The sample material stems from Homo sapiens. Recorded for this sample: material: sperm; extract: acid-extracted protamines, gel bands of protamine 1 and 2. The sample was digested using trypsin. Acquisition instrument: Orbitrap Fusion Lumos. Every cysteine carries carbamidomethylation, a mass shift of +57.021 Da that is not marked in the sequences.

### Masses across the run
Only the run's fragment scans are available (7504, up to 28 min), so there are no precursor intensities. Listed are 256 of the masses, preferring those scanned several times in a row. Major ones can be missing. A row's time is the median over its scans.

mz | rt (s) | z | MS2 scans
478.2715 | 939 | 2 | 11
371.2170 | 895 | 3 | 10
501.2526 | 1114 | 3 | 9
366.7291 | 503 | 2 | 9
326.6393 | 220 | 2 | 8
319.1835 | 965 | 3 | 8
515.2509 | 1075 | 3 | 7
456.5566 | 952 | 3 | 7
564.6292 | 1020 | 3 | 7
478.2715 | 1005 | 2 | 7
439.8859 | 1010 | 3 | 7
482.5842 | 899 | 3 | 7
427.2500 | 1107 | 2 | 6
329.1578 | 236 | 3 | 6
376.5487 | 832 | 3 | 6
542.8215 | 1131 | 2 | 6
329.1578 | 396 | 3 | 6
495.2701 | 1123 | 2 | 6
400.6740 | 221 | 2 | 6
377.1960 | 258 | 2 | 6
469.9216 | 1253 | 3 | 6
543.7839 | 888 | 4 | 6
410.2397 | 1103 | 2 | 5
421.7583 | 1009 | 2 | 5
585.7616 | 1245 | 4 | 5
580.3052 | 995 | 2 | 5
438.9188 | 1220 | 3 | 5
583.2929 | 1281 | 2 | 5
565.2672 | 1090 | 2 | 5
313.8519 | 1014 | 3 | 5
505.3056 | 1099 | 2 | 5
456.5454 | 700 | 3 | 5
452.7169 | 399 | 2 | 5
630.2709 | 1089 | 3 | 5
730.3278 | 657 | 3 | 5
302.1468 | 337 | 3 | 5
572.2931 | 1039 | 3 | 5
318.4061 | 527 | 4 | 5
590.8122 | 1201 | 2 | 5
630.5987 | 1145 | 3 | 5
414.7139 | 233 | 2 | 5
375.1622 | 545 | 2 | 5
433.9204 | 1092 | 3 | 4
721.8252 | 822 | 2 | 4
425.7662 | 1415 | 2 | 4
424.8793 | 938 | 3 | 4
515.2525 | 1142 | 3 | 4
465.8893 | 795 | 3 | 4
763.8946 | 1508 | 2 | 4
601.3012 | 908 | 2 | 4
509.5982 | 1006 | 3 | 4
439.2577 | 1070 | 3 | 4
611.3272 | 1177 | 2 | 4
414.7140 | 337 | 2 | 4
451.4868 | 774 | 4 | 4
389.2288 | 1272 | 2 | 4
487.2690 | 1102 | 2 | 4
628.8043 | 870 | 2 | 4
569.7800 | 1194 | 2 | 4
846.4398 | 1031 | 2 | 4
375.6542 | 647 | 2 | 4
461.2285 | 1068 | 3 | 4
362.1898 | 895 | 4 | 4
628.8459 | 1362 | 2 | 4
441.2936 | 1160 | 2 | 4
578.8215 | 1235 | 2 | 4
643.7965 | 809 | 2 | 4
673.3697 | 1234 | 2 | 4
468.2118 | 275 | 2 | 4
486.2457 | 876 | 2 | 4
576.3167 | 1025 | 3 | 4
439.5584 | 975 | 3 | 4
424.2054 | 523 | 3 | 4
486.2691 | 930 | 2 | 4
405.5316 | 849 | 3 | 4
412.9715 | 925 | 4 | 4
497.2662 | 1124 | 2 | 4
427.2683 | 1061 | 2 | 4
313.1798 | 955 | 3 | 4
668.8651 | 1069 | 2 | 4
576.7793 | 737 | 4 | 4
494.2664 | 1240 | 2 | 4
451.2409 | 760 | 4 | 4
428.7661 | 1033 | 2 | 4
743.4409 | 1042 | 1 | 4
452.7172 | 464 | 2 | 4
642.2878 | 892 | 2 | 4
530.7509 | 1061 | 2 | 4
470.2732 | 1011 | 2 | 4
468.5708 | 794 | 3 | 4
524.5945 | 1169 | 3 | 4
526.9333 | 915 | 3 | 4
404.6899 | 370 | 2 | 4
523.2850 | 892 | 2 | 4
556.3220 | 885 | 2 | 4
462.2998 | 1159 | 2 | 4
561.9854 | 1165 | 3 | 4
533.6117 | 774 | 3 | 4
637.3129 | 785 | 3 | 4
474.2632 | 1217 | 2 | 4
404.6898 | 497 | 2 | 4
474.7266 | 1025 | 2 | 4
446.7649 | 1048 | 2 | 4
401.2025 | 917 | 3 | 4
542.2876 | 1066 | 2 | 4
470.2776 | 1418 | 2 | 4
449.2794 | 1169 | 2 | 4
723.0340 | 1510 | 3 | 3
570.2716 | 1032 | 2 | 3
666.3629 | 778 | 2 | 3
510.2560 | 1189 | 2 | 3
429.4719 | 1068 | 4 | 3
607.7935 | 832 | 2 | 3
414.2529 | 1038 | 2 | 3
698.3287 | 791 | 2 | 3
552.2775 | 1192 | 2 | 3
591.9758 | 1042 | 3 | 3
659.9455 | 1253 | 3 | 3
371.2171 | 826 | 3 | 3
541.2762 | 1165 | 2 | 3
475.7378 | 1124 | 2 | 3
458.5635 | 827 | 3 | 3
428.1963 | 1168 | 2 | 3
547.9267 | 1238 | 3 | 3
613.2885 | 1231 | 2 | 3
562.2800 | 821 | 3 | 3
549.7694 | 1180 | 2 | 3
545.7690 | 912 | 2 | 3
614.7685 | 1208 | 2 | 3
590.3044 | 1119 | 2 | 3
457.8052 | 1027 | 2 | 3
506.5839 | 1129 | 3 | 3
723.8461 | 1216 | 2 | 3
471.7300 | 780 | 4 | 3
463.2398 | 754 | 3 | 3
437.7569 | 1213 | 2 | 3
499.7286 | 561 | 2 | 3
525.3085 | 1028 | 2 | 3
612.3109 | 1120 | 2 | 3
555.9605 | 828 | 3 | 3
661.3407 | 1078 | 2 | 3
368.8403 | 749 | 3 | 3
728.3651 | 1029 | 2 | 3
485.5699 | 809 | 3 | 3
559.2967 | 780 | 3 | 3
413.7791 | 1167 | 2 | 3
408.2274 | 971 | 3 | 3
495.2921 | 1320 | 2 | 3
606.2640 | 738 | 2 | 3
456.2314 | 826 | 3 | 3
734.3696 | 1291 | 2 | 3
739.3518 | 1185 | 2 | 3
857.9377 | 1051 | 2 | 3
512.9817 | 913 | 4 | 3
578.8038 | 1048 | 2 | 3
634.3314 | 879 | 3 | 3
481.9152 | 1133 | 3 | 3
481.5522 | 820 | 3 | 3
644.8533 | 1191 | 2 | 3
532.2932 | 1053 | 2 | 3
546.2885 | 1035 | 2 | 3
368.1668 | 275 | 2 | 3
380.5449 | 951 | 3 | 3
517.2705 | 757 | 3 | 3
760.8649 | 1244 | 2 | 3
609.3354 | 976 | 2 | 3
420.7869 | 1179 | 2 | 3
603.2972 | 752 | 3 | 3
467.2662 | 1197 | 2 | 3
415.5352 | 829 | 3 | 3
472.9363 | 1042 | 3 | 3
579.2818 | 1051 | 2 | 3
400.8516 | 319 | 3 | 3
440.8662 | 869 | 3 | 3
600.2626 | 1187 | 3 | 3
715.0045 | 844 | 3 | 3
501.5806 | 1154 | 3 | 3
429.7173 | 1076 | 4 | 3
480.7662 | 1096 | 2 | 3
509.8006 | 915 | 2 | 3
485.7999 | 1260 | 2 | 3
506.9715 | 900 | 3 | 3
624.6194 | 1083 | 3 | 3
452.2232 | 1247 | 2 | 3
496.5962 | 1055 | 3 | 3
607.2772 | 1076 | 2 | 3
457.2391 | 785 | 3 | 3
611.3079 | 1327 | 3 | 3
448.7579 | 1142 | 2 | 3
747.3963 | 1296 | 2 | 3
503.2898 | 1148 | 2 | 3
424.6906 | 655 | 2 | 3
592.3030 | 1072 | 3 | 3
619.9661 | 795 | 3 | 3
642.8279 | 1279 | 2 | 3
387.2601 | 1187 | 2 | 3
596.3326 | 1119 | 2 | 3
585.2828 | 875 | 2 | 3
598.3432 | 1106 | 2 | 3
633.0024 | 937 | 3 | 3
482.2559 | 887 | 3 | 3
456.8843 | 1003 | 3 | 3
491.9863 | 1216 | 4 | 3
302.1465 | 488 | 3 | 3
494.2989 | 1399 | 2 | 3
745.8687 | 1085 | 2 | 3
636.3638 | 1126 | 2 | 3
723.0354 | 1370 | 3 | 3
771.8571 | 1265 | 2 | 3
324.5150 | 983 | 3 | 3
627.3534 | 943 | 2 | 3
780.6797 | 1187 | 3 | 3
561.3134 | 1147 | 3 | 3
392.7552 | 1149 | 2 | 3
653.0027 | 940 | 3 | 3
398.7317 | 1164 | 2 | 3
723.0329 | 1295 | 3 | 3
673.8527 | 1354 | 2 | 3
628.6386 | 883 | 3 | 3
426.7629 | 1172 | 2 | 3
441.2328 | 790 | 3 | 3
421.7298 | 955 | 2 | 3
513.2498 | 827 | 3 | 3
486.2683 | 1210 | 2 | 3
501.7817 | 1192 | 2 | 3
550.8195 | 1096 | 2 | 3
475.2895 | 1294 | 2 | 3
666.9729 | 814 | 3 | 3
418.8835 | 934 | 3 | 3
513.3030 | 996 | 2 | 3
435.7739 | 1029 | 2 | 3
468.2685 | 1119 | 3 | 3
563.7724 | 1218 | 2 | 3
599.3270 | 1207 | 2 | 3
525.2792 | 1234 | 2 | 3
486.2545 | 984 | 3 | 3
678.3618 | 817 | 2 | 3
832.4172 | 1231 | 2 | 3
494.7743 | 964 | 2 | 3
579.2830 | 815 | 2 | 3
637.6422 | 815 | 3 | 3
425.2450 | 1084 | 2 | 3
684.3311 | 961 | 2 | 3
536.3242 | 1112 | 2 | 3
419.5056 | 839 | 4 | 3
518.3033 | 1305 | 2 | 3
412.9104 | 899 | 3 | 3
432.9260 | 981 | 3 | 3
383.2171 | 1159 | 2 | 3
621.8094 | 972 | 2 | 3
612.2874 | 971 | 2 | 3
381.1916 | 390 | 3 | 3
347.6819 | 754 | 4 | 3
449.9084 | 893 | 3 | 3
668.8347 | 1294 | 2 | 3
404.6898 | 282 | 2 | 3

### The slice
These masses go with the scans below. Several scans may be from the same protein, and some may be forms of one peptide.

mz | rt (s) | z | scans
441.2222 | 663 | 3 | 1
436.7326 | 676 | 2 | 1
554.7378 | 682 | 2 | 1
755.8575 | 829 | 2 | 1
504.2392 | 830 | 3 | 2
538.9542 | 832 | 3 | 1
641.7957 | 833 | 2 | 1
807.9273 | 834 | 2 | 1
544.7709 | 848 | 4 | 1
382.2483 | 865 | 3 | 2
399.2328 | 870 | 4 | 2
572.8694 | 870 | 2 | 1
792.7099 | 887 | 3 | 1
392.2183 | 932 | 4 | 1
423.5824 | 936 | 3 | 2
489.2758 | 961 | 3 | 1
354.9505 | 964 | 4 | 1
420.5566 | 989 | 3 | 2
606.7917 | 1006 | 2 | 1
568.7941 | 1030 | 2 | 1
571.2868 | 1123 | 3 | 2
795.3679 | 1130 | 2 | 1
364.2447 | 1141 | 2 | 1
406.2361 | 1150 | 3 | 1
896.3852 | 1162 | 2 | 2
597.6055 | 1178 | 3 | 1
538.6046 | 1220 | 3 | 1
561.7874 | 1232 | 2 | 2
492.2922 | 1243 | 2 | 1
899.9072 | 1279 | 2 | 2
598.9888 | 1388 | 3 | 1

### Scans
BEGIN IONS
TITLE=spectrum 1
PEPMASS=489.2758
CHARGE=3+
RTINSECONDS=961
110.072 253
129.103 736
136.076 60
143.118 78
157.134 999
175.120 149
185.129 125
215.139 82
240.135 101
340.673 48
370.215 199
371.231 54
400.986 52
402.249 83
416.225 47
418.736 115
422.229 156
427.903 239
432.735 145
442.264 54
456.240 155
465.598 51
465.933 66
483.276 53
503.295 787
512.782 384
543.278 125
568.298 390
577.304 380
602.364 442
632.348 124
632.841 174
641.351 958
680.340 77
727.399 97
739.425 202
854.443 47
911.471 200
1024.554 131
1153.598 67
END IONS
Best hit: AIKELGDHVTNLR (prob. 0.99)
From: Ferritin heavy chain (FTH1, P02794)
Peak identities: y1 at 175.120, y3 at 402.249, y4 at 503.295, y5 at 602.364, y6 at 739.425, y6^2+ at 370.215, y7 at 854.443, y8 at 911.471, y8^2+ at 456.240, y9 at 1024.554, y9^2+ at 512.782, y10 at 1153.598, y10^2+ at 577.304, y11^2+ at 641.351, y11^3+ at 427.903, y12^3+ at 465.598, b2 at 185.129, b4 at 442.264, b7 at 727.399, b8^2+ at 432.735, y10-18^2+ at 568.298, y11-18^2+ at 632.348, y11-17^2+ at 632.841, a2 at 157.134, precursor-18^3+ at 483.276, internal-IKE at 371.231, Imm-H at 110.072, y12^3+ 13C at 465.933

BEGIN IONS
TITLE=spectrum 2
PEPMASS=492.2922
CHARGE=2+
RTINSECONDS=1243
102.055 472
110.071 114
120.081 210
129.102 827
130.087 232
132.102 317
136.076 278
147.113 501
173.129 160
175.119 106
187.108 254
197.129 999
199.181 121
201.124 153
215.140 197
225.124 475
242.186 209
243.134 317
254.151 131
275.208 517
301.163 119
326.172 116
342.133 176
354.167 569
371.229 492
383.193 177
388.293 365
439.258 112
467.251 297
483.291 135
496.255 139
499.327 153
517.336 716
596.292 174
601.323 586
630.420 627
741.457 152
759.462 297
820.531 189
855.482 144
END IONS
Best hit: [-17.0265]-QLELEIKK (prob. 0.99)
From: Charged multivesicular body protein 2b (CHMP2B, Q9UQN3)
Peak identities: y1 at 147.113, y2 at 275.208, y3 at 388.293, y4 at 517.336, y5 at 630.420, y6 at 759.462, b2 at 225.124, b3 at 354.167, b4 at 467.251, b5 at 596.292, y1-18 at 129.102, y1-17 at 130.087, y4-18 at 499.327, y6-18 at 741.457, y6-18^2+ at 371.229, a2 at 197.129, a3 at 326.172, a4 at 439.258, precursor-18^2+ at 483.291, internal-LE-28 at 215.140, internal-IK at 242.186, internal-LE at 243.134, Imm-E at 102.055

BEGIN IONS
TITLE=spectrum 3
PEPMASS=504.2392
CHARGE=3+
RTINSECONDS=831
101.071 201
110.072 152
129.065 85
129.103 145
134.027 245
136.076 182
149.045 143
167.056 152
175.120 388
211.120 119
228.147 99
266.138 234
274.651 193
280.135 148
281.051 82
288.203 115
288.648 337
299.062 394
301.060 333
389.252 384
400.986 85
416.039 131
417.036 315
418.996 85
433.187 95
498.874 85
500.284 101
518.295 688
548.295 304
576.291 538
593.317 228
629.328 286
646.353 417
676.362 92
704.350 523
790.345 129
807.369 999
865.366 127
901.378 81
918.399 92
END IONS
Best hit: ARYNAQCQ[+0.9840]ETIR (prob. 0.80); or ARYNAQ[+0.9840]CQETIR (prob. 0.15)
Positional isomers that this scan does not fully resolve.
From: Midkine (MDK, P21741)
Peak identities (best match): y1 at 175.120, y2 at 288.203, y3 at 389.252, y4 at 518.295, y6 at 807.369, b2 at 228.147, b5 at 576.291, b5^2+ at 288.648, b6 at 704.350, y4-18 at 500.284, y5-18 at 629.328, y6-17 at 790.345, y7-17 at 918.399, b2-17 at 211.120, b5-17^2+ at 280.135, a5 at 548.295, Imm-Q at 101.071, Imm-Y at 136.076

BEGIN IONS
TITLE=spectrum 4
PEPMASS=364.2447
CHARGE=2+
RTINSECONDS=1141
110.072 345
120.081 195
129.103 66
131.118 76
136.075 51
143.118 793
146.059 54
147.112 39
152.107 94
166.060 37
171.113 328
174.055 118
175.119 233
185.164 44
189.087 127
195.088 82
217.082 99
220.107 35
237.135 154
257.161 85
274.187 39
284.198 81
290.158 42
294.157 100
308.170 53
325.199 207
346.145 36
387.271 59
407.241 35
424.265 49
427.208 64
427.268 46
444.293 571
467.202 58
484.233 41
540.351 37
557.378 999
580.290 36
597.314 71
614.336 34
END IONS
Best hit: AVLGLVR (prob. 0.99)
From: Cathepsin F (CTSF, Q9UBX1) (or a close relative)
Peak identities: y1 at 175.119, y2 at 274.187, y3 at 387.271, y4 at 444.293, y5 at 557.378, b2 at 171.113, b3 at 284.198, y2-17 at 257.161, y4-17 at 427.268, y5-17 at 540.351, a2 at 143.118

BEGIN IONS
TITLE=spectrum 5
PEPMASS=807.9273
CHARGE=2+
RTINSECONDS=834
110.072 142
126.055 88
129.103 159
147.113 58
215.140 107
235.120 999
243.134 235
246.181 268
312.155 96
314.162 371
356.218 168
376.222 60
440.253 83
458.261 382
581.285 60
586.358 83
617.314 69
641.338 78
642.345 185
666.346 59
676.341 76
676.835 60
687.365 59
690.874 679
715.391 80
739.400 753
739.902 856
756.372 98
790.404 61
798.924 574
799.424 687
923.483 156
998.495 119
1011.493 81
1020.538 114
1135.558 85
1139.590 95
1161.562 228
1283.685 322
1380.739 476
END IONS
Best hit: HPPPAASLEEKPDVK (prob. 0.99)
From: Spermatogenesis-associated protein 33 (SPATA33, Q96N06)
Peak identities: y1 at 147.113, y2 at 246.181, y4 at 458.261, y5 at 586.358, y12 at 1283.685, y12^2+ at 642.345, y13 at 1380.739, y13^2+ at 690.874, y14^2+ at 739.400, b2 at 235.120, y1-18 at 129.103, y4-18 at 440.253, b3-18 at 314.162, b10-18 at 1011.493, b11-18 at 1139.590, b13-18^2+ at 676.341, b13-17^2+ at 676.835, precursor-18^2+ at 798.924, internal-LE-28 at 215.140, internal-LE at 243.134, internal-PDV at 312.155, Imm-H at 110.072, y14^2+ 13C at 739.902, precursor-18^2+ 13C at 799.424

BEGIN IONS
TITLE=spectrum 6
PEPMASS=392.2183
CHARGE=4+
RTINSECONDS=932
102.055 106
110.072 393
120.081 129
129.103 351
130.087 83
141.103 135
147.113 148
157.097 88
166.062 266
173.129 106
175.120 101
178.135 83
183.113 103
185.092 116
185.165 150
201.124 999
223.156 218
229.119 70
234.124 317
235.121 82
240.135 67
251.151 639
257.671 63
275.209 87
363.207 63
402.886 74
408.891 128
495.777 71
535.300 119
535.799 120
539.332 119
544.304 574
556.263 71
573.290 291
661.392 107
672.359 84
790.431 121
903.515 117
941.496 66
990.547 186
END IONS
Best hit: DLLHPSLEEEKKK (prob. 0.99)
From: Ribosomal protein eS27-like (RPS27L, Q71UM5)
Peak identities: y1 at 147.113, y2 at 275.209, y5 at 661.392, y6 at 790.431, y7 at 903.515, y8 at 990.547, y8^2+ at 495.777, y9^2+ at 544.304, y9^3+ at 363.207, y10^3+ at 408.891, b2 at 229.119, b4^2+ at 240.135, y1-18 at 129.103, y1-17 at 130.087, y4-18^2+ at 257.671, y9-18^2+ at 535.300, a2 at 201.124, internal-PS-28 at 157.097, internal-PS at 185.092, internal-LH-28 at 223.156, internal-HP at 235.121, internal-LH at 251.151, internal-PSLEE at 556.263, Imm-E at 102.055, Imm-H at 110.072, y9-18^2+ 13C at 535.799

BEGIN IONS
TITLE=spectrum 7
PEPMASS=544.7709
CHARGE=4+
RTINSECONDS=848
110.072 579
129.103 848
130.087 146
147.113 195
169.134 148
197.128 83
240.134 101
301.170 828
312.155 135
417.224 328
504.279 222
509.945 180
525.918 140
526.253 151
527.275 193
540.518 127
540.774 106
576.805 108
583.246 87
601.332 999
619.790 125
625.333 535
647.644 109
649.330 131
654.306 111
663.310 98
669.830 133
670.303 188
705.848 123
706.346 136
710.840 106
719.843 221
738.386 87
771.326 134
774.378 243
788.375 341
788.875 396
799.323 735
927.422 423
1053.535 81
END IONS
Best hit: [-17.0265]-QADRESEKPVDSLHPGAGTAK (prob. 0.99)
From: Spermatogenesis-associated protein 33 (SPATA33, Q96N06)
Peak identities: y1 at 147.113, y6 at 504.279, y7 at 601.332, y7^2+ at 301.170, y8 at 738.386, y11 at 1053.535, y11^2+ at 527.275, y12^2+ at 576.805, y13^2+ at 625.333, y13^3+ at 417.224, b5 at 583.246, b7 at 799.323, b8 at 927.422, b11^2+ at 619.790, b12^2+ at 663.310, b13^2+ at 719.843, b14^2+ at 788.375, b14^3+ at 525.918, y1-18 at 129.103, y1-17 at 130.087, b13-18^2+ at 710.840, a7 at 771.326, precursor-17^4+ at 540.518, internal-PV-28 at 169.134, internal-PV at 197.128, internal-PVD at 312.155, internal-PVDSLH at 649.330, Imm-H at 110.072, b14^3+ 13C at 526.253, precursor-17^4+ 13C at 540.774, b14^2+ 13C at 788.875

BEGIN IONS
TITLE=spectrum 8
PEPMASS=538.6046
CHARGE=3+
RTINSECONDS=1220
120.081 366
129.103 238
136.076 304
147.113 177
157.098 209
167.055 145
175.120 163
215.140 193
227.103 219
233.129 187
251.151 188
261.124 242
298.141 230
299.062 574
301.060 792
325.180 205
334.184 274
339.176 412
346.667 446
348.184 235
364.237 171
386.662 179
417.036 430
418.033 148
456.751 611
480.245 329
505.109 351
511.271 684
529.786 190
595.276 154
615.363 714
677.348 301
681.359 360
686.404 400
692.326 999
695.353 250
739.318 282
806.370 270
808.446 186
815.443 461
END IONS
Best hit: IHIM[+15.9949]PSLNPDGFEK (prob. 0.99)
From: Carboxypeptidase E (CPE, P16870)
Peak identities: y1 at 147.113, y4 at 480.245, y5 at 595.276, y5^2+ at 298.141, y6 at 692.326, y6^2+ at 346.667, y7 at 806.370, b2 at 251.151, b3 at 364.237, b4 at 511.271, b6 at 695.353, b6^2+ at 348.184, b7 at 808.446, y1-18 at 129.103, b6-18 at 677.348, b6-18^2+ at 339.176, Imm-F at 120.081

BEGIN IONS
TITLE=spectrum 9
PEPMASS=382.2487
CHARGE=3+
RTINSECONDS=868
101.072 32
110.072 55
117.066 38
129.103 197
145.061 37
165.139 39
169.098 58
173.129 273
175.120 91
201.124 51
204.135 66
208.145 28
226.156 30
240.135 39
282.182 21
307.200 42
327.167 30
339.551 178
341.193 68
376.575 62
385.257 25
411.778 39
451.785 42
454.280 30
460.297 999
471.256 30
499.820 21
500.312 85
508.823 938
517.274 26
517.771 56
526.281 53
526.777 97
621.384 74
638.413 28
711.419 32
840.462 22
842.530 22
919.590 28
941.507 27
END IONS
Best hit: KPPALPRPIR (prob. 0.99)
From: Retinaldehyde dehydrogenase 3 (ALDH1A3, P47895)
Peak identities: y1 at 175.120, y3 at 385.257, y5 at 638.413, y8 at 919.590, y8^2+ at 460.297, y8^3+ at 307.200, y9^2+ at 508.823, y9^3+ at 339.551, b2 at 226.156, y5-17 at 621.384, y8-17^2+ at 451.785, y9-17^2+ at 500.312, b2-18 at 208.145, precursor-17^3+ at 376.575, internal-PA at 169.098, internal-PAL at 282.182

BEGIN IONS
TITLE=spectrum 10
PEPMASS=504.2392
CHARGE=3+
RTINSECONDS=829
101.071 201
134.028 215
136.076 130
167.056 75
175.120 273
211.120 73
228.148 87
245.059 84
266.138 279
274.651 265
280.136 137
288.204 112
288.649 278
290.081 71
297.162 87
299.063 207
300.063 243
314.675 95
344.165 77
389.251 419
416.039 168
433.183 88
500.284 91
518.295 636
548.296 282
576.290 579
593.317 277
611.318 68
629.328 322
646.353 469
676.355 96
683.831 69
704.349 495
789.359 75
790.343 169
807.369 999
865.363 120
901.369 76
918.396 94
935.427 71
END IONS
Best hit: ARYNAQCQ[+0.9840]ETIR (prob. 0.75); or ARYNAQ[+0.9840]CQETIR (prob. 0.25)
Positional isomers that this scan does not fully resolve.
From: Midkine (MDK, P21741)
Peak identities (best match): y1 at 175.120, y2 at 288.204, y3 at 389.251, y4 at 518.295, y6 at 807.369, y7 at 935.427, b2 at 228.148, b5 at 576.290, b5^2+ at 288.649, b6 at 704.349, y4-18 at 500.284, y5-18 at 629.328, y6-18 at 789.359, y6-17 at 790.343, y7-17 at 918.396, b2-17 at 211.120, b5-17^2+ at 280.136, b6-17^2+ at 344.165, a5 at 548.296, a6 at 676.355, internal-CQ[+0.9840] at 290.081, Imm-Q at 101.071, Imm-Y at 136.076

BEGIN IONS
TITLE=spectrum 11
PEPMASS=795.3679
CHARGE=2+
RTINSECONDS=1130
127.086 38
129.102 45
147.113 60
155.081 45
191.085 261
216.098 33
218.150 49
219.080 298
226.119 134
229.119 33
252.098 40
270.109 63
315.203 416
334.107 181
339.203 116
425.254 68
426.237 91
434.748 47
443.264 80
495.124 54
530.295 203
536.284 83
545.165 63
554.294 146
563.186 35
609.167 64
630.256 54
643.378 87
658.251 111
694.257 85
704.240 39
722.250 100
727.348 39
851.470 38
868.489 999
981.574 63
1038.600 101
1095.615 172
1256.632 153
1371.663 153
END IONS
Best hit: unassigned

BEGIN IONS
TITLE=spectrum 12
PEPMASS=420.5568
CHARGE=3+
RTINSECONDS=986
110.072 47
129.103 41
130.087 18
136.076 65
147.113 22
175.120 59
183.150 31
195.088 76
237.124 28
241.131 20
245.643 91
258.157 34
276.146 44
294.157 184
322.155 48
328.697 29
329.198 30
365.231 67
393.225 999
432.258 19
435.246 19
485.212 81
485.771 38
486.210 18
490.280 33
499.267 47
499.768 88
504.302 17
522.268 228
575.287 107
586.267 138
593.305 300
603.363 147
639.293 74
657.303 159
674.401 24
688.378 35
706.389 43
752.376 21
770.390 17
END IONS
Best hit: HGVVPLATYM[+15.9949]R (prob. 0.99)
From: Large ribosomal subunit protein eL21 (RPL21, P46778)
Peak identities: y1 at 175.120, y2 at 322.155, y4 at 586.267, y5 at 657.303, y6 at 770.390, b2 at 195.088, b3 at 294.157, b4 at 393.225, b5 at 490.280, b5^2+ at 245.643, b6 at 603.363, b7 at 674.401, y2-64 at 258.157, y4-64 at 522.268, y5-64 at 593.305, y5-18 at 639.293, y6-64 at 706.389, y6-18 at 752.376, b3-18 at 276.146, b7-18^2+ at 328.697, a4 at 365.231, Imm-H at 110.072, Imm-Y at 136.076

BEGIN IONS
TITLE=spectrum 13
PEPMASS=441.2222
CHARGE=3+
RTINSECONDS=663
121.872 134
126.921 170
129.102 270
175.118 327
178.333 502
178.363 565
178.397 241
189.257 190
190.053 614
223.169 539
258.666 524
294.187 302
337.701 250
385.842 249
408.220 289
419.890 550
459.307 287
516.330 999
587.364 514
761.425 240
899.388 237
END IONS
Best hit: [+42.0106]-M[+15.9949]DKQSSAGGVKR (prob. 0.90); or M[+15.9949]DK[+42.0106]QSSAGGVKR (prob. 0.05)
Positional isomers that this scan does not fully resolve.
From: Sperm protein associated with the nucleus on the X chromosome A (SPANXA1, Q9NS26) (or a close relative)
Peak identities (best match): y1 at 175.118, y4 at 459.307, y5 at 516.330, y5^2+ at 258.666, y6 at 587.364, y6^2+ at 294.187, y7^2+ at 337.701, y8 at 761.425, b1 at 190.053, precursor-64^3+ at 419.890

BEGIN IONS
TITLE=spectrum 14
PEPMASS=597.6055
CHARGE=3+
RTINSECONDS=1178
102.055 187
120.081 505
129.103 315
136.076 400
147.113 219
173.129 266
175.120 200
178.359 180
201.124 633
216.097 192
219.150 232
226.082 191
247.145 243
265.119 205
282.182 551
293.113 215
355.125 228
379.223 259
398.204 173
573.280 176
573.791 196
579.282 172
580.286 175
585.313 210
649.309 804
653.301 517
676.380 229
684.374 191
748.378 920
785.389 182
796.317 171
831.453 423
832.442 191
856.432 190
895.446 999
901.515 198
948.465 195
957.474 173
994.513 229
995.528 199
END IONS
Best hit: ENELCSTTAYFRGDK (prob. 0.90)
From: Prostate and testis expressed protein 4 (PATE4, P0C8F1)
Peak identities: y1 at 147.113, y6 at 785.389, y7 at 856.432, y8 at 957.474, y10^2+ at 573.280, y11^2+ at 653.301, y1-18 at 129.103, b2-18 at 226.082, b3-18 at 355.125, a1 at 102.055, a2 at 216.097, Imm-F at 120.081, Imm-Y at 136.076

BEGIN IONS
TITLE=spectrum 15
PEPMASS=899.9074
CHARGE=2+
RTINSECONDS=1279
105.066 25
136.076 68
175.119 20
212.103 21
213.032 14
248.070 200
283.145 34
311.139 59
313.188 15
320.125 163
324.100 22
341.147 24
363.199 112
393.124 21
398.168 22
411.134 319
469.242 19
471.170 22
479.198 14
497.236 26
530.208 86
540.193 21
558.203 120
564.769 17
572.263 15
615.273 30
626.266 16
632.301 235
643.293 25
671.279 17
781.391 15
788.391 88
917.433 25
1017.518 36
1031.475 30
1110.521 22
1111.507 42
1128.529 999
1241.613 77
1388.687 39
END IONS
Best hit: SCYFIPNEGVPGDSTR (prob. 0.99)
From: Beta-microseminoprotein (MSMB, P08118)
Peak identities: y1 at 175.119, y3 at 363.199, y6 at 632.301, y8 at 788.391, y9 at 917.433, y10 at 1031.475, y11 at 1128.529, y11^2+ at 564.769, y12 at 1241.613, y13 at 1388.687, b2 at 248.070, b3 at 411.134, b4 at 558.203, y6-17 at 615.273, y11-18 at 1110.521, y11-17 at 1111.507, b3-18 at 393.124, b4-18 at 540.193, a4 at 530.208, internal-PN at 212.103, internal-YF-28 at 283.145, internal-YF at 311.139, internal-CY at 324.100, internal-PNE at 341.147, internal-PNEG at 398.168, internal-CYF at 471.170, internal-PNEGV at 497.236, Imm-Y at 136.076

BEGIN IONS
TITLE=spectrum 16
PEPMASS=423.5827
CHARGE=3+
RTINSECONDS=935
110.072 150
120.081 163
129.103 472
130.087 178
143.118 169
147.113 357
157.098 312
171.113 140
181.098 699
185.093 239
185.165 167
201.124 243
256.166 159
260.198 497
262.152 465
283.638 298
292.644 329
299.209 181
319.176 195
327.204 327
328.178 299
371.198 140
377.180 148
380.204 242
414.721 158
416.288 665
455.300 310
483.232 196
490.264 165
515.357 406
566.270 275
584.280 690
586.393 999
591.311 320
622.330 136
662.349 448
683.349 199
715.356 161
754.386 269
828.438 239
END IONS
Best hit: EERELPRVIK (prob. 0.90)
From: Rho GTPase-activating protein 28 (ARHGAP28, Q9P2N2)
Peak identities: y1 at 147.113, y2 at 260.198, y4 at 515.357, b6 at 754.386, y1-18 at 129.103, y1-17 at 130.087

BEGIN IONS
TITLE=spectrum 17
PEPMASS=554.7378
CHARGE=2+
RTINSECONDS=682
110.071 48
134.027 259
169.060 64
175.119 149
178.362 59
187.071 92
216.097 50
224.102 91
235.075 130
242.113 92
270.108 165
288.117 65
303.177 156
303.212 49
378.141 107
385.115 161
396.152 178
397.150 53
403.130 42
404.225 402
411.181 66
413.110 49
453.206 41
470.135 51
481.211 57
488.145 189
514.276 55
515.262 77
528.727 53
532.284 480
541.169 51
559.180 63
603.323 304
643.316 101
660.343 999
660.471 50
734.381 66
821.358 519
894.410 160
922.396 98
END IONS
Best hit: none found

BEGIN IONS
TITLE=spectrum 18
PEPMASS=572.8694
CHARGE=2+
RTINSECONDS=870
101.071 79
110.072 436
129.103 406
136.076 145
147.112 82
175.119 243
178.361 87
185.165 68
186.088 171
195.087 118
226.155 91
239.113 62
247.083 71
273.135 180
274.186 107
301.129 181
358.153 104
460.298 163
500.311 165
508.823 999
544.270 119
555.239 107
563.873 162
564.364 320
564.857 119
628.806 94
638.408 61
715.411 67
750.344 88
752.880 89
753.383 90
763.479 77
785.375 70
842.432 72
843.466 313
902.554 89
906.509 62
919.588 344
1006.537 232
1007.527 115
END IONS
Same neutral mass as scan 9, in a different charge state and at about the same time. Shared peaks include scan 9's b2, y1, y5, y8, y8^2+ and y9^2+.
Best hit: KPPALPRPIR (prob. 0.90)
From: Retinaldehyde dehydrogenase 3 (ALDH1A3, P47895)
Peak identities: y1 at 175.119, y5 at 638.408, y8 at 919.588, y8^2+ at 460.298, y9^2+ at 508.823, b2 at 226.155, y8-17 at 902.554, y9-17^2+ at 500.311, precursor-18^2+ at 563.873, precursor-17^2+ at 564.364

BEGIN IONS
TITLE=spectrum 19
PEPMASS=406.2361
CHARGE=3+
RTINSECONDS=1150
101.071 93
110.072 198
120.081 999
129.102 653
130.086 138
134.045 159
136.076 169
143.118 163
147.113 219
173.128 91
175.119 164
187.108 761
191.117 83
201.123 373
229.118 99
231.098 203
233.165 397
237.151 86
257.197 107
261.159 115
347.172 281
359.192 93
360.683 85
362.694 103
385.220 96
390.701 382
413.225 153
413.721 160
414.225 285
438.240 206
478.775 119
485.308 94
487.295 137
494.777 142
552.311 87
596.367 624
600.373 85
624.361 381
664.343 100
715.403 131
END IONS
Best hit: IFLQDIKKPD (prob. 0.99)
From: Ferritin heavy chain (FTH1, P02794)
Peak identities: y1 at 134.045, y2 at 231.098, y3 at 359.192, y4 at 487.295, y5 at 600.373, y6 at 715.403, y8^2+ at 478.775, y9^2+ at 552.311, b2 at 261.159, y7-18^2+ at 413.225, y7-17^2+ at 413.721, a2 at 233.165, internal-DIKK at 485.308, Imm-Q at 101.071, Imm-F at 120.081

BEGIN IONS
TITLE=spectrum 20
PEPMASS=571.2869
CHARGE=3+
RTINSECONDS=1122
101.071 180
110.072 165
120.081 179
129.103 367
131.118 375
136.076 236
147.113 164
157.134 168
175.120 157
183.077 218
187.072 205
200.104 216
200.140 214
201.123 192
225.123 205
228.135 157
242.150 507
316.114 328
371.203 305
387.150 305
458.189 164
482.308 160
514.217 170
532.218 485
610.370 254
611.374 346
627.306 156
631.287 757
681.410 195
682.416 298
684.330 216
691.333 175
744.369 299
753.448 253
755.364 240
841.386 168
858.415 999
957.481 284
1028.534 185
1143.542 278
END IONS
Best hit: no confident match

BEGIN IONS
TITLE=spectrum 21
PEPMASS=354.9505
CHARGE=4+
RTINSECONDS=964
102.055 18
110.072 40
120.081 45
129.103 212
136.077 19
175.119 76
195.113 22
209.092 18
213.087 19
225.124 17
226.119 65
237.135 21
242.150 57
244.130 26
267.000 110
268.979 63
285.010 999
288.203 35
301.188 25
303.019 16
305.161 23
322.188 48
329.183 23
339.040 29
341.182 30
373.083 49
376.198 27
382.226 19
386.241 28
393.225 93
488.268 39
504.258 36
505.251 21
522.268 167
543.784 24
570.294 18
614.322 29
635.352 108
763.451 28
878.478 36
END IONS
Best hit: IKAEPDKIEAFR (prob. 0.99)
From: Phosphoglycerate kinase 2 (PGK2, P07205)
Peak identities: y1 at 175.119, y2 at 322.188, y3 at 393.225, y4 at 522.268, y5 at 635.352, y6 at 763.451, y6^2+ at 382.226, y7 at 878.478, y8^2+ at 488.268, y2-17 at 305.161, y3-17 at 376.198, y4-18 at 504.258, y9-18^2+ at 543.784, internal-KAE at 329.183, internal-PDK at 341.182, Imm-E at 102.055, Imm-F at 120.081

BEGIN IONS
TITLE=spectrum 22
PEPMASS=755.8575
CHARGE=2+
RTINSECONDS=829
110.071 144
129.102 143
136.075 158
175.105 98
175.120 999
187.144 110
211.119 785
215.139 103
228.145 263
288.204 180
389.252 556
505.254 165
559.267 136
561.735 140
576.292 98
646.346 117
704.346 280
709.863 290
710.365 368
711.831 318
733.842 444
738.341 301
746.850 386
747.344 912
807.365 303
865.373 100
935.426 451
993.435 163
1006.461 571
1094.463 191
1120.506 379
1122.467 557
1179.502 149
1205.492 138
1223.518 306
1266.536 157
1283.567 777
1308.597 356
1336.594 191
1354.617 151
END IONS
Best hit: ARYNAQCQ[+0.9840]ETIR (prob. 0.95)
From: Midkine (MDK, P21741)
Peak identities: y1 at 175.120, y2 at 288.204, y3 at 389.252, y6 at 807.365, y7 at 935.426, y8 at 1006.461, y9 at 1120.506, y10 at 1283.567, b2 at 228.145, b4 at 505.254, b5 at 576.292, b6 at 704.346, b8 at 993.435, b9 at 1122.467, b9^2+ at 561.735, b10 at 1223.518, b11 at 1336.594, y10-17 at 1266.536, y11-17^2+ at 711.831, b2-17 at 211.119, b5-17 at 559.267, b10-18 at 1205.492, a9 at 1094.463, a11 at 1308.597, precursor-18^2+ at 746.850, precursor-17^2+ at 747.344, internal-TI-28 at 187.144, internal-TI at 215.139, Imm-Y at 136.075

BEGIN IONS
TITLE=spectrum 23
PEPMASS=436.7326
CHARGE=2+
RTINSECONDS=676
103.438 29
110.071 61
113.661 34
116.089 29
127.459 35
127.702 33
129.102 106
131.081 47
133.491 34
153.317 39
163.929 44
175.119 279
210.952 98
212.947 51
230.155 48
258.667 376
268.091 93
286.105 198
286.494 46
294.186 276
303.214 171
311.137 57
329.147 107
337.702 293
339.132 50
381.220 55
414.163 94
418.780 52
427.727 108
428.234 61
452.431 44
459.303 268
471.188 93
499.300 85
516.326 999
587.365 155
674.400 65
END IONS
Against scan 13, this peptide measures about 449.19 Da lighter. The peaks in common include that scan's y1, y4, y5, y5^2+, y6, y6^2+ and y7^2+.
Best hit: [-17.0265]-QSSAGGVKR (prob. 0.99)
From: Sperm protein associated with the nucleus on the X chromosome A (SPANXA1, Q9NS26) (or a close relative)
Peak identities: y1 at 175.119, y2 at 303.214, y4 at 459.303, y4^2+ at 230.155, y5 at 516.326, y5^2+ at 258.667, y6 at 587.365, y6^2+ at 294.186, y7 at 674.400, y7^2+ at 337.702, y8^2+ at 381.220, b3 at 286.105, b5 at 414.163, b6 at 471.188, y5-17 at 499.300, b3-18 at 268.091, b4-18 at 339.132, precursor-18^2+ at 427.727

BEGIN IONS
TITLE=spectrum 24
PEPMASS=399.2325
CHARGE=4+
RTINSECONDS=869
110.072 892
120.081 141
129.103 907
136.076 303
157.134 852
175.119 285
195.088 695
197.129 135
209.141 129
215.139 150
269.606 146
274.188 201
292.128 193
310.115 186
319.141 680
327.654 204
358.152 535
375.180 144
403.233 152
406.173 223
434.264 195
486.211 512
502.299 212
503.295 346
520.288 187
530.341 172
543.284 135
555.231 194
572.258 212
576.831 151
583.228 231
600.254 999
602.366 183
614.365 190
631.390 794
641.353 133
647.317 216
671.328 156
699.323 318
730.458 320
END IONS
Relative to scan 1, the neutral mass is about 128.10 Da heavier. Shifted by that mass, divided by the ion's charge: that scan's y3 to 530.341 (y4 here), y4 to 631.390 (y5 here), y5 to 730.458 (y6 here), y6^2+ to 434.264 (y7^2+ here), y8^2+ to 520.288 (y9^2+ here).
Best hit: AIKELGDHVTNLRK (prob. 0.99)
From: Ferritin heavy chain (FTH1, P02794)
Peak identities: y4 at 530.341, y5 at 631.390, y6 at 730.458, y7^2+ at 434.264, y9^2+ at 520.288, y10^2+ at 576.831, y11^2+ at 641.353, y1-18 at 129.103, y5-17 at 614.365, a2 at 157.134, internal-GDH at 310.115, Imm-H at 110.072

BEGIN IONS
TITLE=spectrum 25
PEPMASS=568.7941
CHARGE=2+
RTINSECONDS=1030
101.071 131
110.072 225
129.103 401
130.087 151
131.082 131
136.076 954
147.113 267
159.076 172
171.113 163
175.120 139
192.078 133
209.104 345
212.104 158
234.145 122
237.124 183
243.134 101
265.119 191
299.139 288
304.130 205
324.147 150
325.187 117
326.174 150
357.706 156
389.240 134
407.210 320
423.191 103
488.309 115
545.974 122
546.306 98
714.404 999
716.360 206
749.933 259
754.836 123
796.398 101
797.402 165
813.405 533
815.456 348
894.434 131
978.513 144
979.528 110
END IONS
Best hit: ASYTPEVIEK (prob. 0.99)
From: Ciliary microtubule inner protein 4 (CIMIP4, O43247)
Peak identities: y1 at 147.113, y3 at 389.240, y4 at 488.309, y6 at 714.404, y6^2+ at 357.706, y7 at 815.456, y8 at 978.513, b2 at 159.076, b4 at 423.191, y1-18 at 129.103, y1-17 at 130.087, b3-18 at 304.130, a2 at 131.082, internal-YT-28 at 237.124, internal-IE at 243.134, internal-YT at 265.119, internal-PEV at 326.174, Imm-Y at 136.076

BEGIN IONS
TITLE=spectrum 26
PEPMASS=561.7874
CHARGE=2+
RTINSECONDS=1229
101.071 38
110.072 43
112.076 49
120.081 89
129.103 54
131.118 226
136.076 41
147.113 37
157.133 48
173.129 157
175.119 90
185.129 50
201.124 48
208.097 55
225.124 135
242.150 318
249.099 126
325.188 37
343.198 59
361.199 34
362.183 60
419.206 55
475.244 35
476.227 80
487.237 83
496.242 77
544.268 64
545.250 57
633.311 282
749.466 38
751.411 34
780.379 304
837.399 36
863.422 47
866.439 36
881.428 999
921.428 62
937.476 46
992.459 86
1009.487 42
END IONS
Best hit: LQTFASNWR (prob. 0.99)
From: Pro-cathepsin H (CTSH, P09668)
Peak identities: y1 at 175.119, y2 at 361.199, y3 at 475.244, y5 at 633.311, y6 at 780.379, y7 at 881.428, y8 at 1009.487, b2 at 242.150, b3 at 343.198, y4-17 at 545.250, y7-18 at 863.422, y8-17 at 992.459, y8-18^2+ at 496.242, b2-17 at 225.124, b3-18 at 325.188, Imm-Q at 101.071, Imm-F at 120.081

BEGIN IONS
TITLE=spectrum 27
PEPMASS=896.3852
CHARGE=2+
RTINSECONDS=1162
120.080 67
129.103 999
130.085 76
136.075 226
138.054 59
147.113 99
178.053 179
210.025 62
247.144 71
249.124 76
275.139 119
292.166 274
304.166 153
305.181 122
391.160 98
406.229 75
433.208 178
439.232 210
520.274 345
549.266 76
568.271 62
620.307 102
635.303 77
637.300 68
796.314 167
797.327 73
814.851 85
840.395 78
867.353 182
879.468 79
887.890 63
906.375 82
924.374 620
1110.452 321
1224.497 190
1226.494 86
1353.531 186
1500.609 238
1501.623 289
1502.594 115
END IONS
Best hit: unassigned

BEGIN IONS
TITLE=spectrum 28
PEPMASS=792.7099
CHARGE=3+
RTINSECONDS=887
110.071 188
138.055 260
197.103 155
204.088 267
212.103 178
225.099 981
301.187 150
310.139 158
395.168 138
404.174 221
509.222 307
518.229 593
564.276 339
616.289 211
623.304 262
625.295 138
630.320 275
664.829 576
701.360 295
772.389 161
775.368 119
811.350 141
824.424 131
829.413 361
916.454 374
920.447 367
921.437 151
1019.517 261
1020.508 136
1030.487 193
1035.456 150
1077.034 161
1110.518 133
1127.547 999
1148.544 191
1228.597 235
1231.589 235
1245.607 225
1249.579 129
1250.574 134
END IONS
Best hit: SHTSEGAHLDITPNSGAAGNSAGPK (prob. 0.99)
From: Protein NDRG1 (NDRG1, Q92597)
Peak identities: y3 at 301.187, y7 at 630.320, y8 at 701.360, y9 at 772.389, y10 at 829.413, y11 at 916.454, y12 at 1030.487, y13 at 1127.547, y13^2+ at 564.276, y14 at 1228.597, b2 at 225.099, b8^2+ at 404.174, b10 at 1035.456, b10^2+ at 518.229, b11 at 1148.544, b12 at 1249.579, b12^2+ at 625.295, y13-17 at 1110.518, b4-18 at 395.168, b10-18^2+ at 509.222, b12-18 at 1231.589, b12-18^2+ at 616.289, a2 at 197.103, internal-PN at 212.103, Imm-H at 110.071, b12 13C at 1250.574

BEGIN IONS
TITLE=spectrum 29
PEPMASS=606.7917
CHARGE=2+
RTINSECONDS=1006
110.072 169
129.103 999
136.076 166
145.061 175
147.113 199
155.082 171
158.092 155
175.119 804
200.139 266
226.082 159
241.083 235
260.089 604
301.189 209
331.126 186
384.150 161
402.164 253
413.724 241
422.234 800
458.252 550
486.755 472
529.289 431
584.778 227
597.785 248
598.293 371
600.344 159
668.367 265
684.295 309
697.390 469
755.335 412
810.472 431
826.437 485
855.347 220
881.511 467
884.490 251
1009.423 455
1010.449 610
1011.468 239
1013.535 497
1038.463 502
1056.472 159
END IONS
Best hit: [-17.0265]-QEEGTRAPWR (prob. 0.99)
From: Testis-specific H1 histone (H1-7, Q75WM6)
Peak identities: y1 at 175.119, y3 at 458.252, y4 at 529.289, y7^2+ at 422.234, y8^2+ at 486.755, b2 at 241.083, b6 at 684.295, b7 at 755.335, b9 at 1038.463, y1-17 at 158.092, y5-17 at 668.367, y7-17 at 826.437, y7-17^2+ at 413.724, precursor-18^2+ at 597.785

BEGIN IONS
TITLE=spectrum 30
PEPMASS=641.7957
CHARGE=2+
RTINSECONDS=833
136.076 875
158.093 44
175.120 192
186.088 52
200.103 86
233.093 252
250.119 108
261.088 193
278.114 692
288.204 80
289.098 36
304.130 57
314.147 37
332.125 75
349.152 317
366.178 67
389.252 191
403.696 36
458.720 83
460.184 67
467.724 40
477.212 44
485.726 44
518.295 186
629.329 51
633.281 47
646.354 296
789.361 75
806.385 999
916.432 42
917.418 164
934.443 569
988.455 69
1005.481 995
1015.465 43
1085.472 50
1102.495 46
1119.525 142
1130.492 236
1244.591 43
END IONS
Against scan 22, this peptide measures about 228.12 Da lighter. Shared peaks include that scan's y1, y2 and y3.
Best hit: YNAQCQETIR (prob. 0.99)
From: Midkine (MDK, P21741)
Peak identities: y1 at 175.120, y2 at 288.204, y3 at 389.252, y4 at 518.295, y5 at 646.354, y6 at 806.385, y6^2+ at 403.696, y7 at 934.443, y7^2+ at 467.724, y8 at 1005.481, y9 at 1119.525, b2 at 278.114, b3 at 349.152, b4 at 477.212, y1-17 at 158.093, y5-17 at 629.329, y6-17 at 789.361, y7-18 at 916.432, y7-17 at 917.418, y7-18^2+ at 458.720, y8-17 at 988.455, y9-17 at 1102.495, b2-17 at 261.088, b3-17 at 332.125, b4-17 at 460.184, a2 at 250.119, precursor-17^2+ at 633.281, internal-NA at 186.088, internal-AQ at 200.103, internal-QC at 289.098, internal-NAQ at 314.147, Imm-Y at 136.076

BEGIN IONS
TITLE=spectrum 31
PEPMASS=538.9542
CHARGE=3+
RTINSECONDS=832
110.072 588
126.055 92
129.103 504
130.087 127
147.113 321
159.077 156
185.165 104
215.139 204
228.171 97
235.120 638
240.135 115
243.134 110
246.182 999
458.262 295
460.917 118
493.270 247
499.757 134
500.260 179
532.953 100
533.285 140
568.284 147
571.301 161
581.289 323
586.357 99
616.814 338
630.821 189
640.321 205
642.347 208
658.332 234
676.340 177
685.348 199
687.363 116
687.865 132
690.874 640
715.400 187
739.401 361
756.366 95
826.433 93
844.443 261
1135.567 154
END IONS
Same neutral mass as scan 5, in a different charge state and at about the same time. Shared peaks include scan 5's b2, y1, y2, y4, y5, y12^2+, y13^2+ and y14^2+.
Best hit: HPPPAASLEEKPDVK (prob. 0.99)
From: Spermatogenesis-associated protein 33 (SPATA33, Q96N06)
Peak identities: y1 at 147.113, y2 at 246.182, y4 at 458.262, y5 at 586.357, y6 at 715.400, y7 at 844.443, y12^2+ at 642.347, y13^2+ at 690.874, y13^3+ at 460.917, y14^2+ at 739.401, y14^3+ at 493.270, b2 at 235.120, b5 at 500.260, b6 at 571.301, b7 at 658.332, b13^2+ at 685.348, y1-18 at 129.103, y1-17 at 130.087, y2-18 at 228.171, y7-18 at 826.433, b7-18 at 640.321, b13-18^2+ at 676.340, precursor-18^3+ at 532.953, precursor-17^3+ at 533.285, internal-AS at 159.077, internal-LE-28 at 215.139, internal-PAA at 240.135, internal-LE at 243.134, Imm-H at 110.072

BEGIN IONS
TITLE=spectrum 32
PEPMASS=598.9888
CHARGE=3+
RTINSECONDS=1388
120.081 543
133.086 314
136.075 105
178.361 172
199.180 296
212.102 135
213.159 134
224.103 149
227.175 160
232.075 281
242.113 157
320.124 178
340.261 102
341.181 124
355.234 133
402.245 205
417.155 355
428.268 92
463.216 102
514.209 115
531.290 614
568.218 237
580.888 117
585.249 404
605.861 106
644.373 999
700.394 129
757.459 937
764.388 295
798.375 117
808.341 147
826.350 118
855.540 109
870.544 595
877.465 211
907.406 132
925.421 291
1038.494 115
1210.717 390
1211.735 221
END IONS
Best hit: ACANPAPGSVILLENLR (prob. 0.99)
From: Phosphoglycerate kinase 2 (PGK2, P07205)
Peak identities: y3 at 402.245, y4 at 531.290, y5 at 644.373, y6 at 757.459, y7 at 870.544, y11 at 1210.717, y11^2+ at 605.861, b2 at 232.075, b4 at 417.155, b5 at 514.209, b6 at 585.249, b9 at 826.350, b10 at 925.421, b11 at 1038.494, b6-17 at 568.218, b9-18 at 808.341, b10-18 at 907.406, internal-IL-28 at 199.180, internal-NP at 212.102, internal-VI at 213.159, internal-PGS-18 at 224.103, internal-IL at 227.175, internal-PGS at 242.113, internal-ILL at 340.261, internal-PGSV at 341.181

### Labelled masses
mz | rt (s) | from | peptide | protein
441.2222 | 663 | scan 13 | [+42.0106]-M[+15.9949]DKQSSAGGVKR (site uncertain) | SPANXA1 (or a close relative)
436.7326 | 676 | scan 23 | [-17.0265]-QSSAGGVKR | SPANXA1 (or a close relative)
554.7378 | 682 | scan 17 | unknown | -
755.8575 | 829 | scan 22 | ARYNAQCQ[+0.9840]ETIR | MDK
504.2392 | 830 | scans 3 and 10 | ARYNAQCQ[+0.9840]ETIR (site uncertain) | MDK
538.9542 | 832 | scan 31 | HPPPAASLEEKPDVK | SPATA33
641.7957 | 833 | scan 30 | YNAQCQETIR | MDK
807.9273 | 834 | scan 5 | HPPPAASLEEKPDVK | SPATA33
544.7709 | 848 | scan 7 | [-17.0265]-QADRESEKPVDSLHPGAGTAK | SPATA33
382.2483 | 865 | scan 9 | KPPALPRPIR | ALDH1A3
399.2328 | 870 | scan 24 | AIKELGDHVTNLRK | FTH1
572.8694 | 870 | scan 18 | KPPALPRPIR | ALDH1A3
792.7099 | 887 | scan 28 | SHTSEGAHLDITPNSGAAGNSAGPK | NDRG1
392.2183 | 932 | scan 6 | DLLHPSLEEEKKK | RPS27L
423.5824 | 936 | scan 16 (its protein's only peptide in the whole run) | EERELPRVIK | ARHGAP28 (rests on one peptide)
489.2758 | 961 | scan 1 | AIKELGDHVTNLR | FTH1
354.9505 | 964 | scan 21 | IKAEPDKIEAFR | PGK2
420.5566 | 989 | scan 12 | HGVVPLATYM[+15.9949]R | RPL21
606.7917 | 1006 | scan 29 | [-17.0265]-QEEGTRAPWR | H1-7
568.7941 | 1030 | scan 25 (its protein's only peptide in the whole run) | ASYTPEVIEK | CIMIP4 (rests on one peptide)
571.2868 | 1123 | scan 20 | unknown | -
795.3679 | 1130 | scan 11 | unknown | -
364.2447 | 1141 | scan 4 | AVLGLVR | CTSF (or a close relative)
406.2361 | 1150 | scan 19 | IFLQDIKKPD | FTH1
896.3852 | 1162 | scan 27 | unknown | -
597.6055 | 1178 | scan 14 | ENELCSTTAYFRGDK | PATE4
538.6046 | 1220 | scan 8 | IHIM[+15.9949]PSLNPDGFEK | CPE
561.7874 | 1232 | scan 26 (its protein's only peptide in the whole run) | LQTFASNWR | CTSH (rests on one peptide)
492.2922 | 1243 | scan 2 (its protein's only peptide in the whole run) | [-17.0265]-QLELEIKK | CHMP2B (rests on one peptide)
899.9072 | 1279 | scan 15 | SCYFIPNEGVPGDSTR | MSMB
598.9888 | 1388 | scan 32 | ACANPAPGSVILLENLR | PGK2

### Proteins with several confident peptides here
- Scans 1, 19 and 24: 3 peptides of Ferritin heavy chain (FTH1, P02794). These scans cover residues 81-90 and 145-158 of its 183 residues.
- Scans 3, 10, 22 and 30: 2 peptides of Midkine (MDK, P21741). These scans cover residues 110-121 of its 143 residues.
- Scans 5, 7 and 31: 2 peptides of Spermatogenesis-associated protein 33 (SPATA33, Q96N06). These scans cover residues 40-75 of its 139 residues.
- Scans 13 and 23: 2 peptides of Sperm protein associated with the nucleus on the X chromosome A (SPANXA1, Q9NS26). These scans cover residues 1-12 of its 97 residues. Each could also come from a close relative.
- Scans 21 and 32: 2 peptides of Phosphoglycerate kinase 2 (PGK2, P07205). These scans cover residues 107-123 and 140-151 of its 417 residues.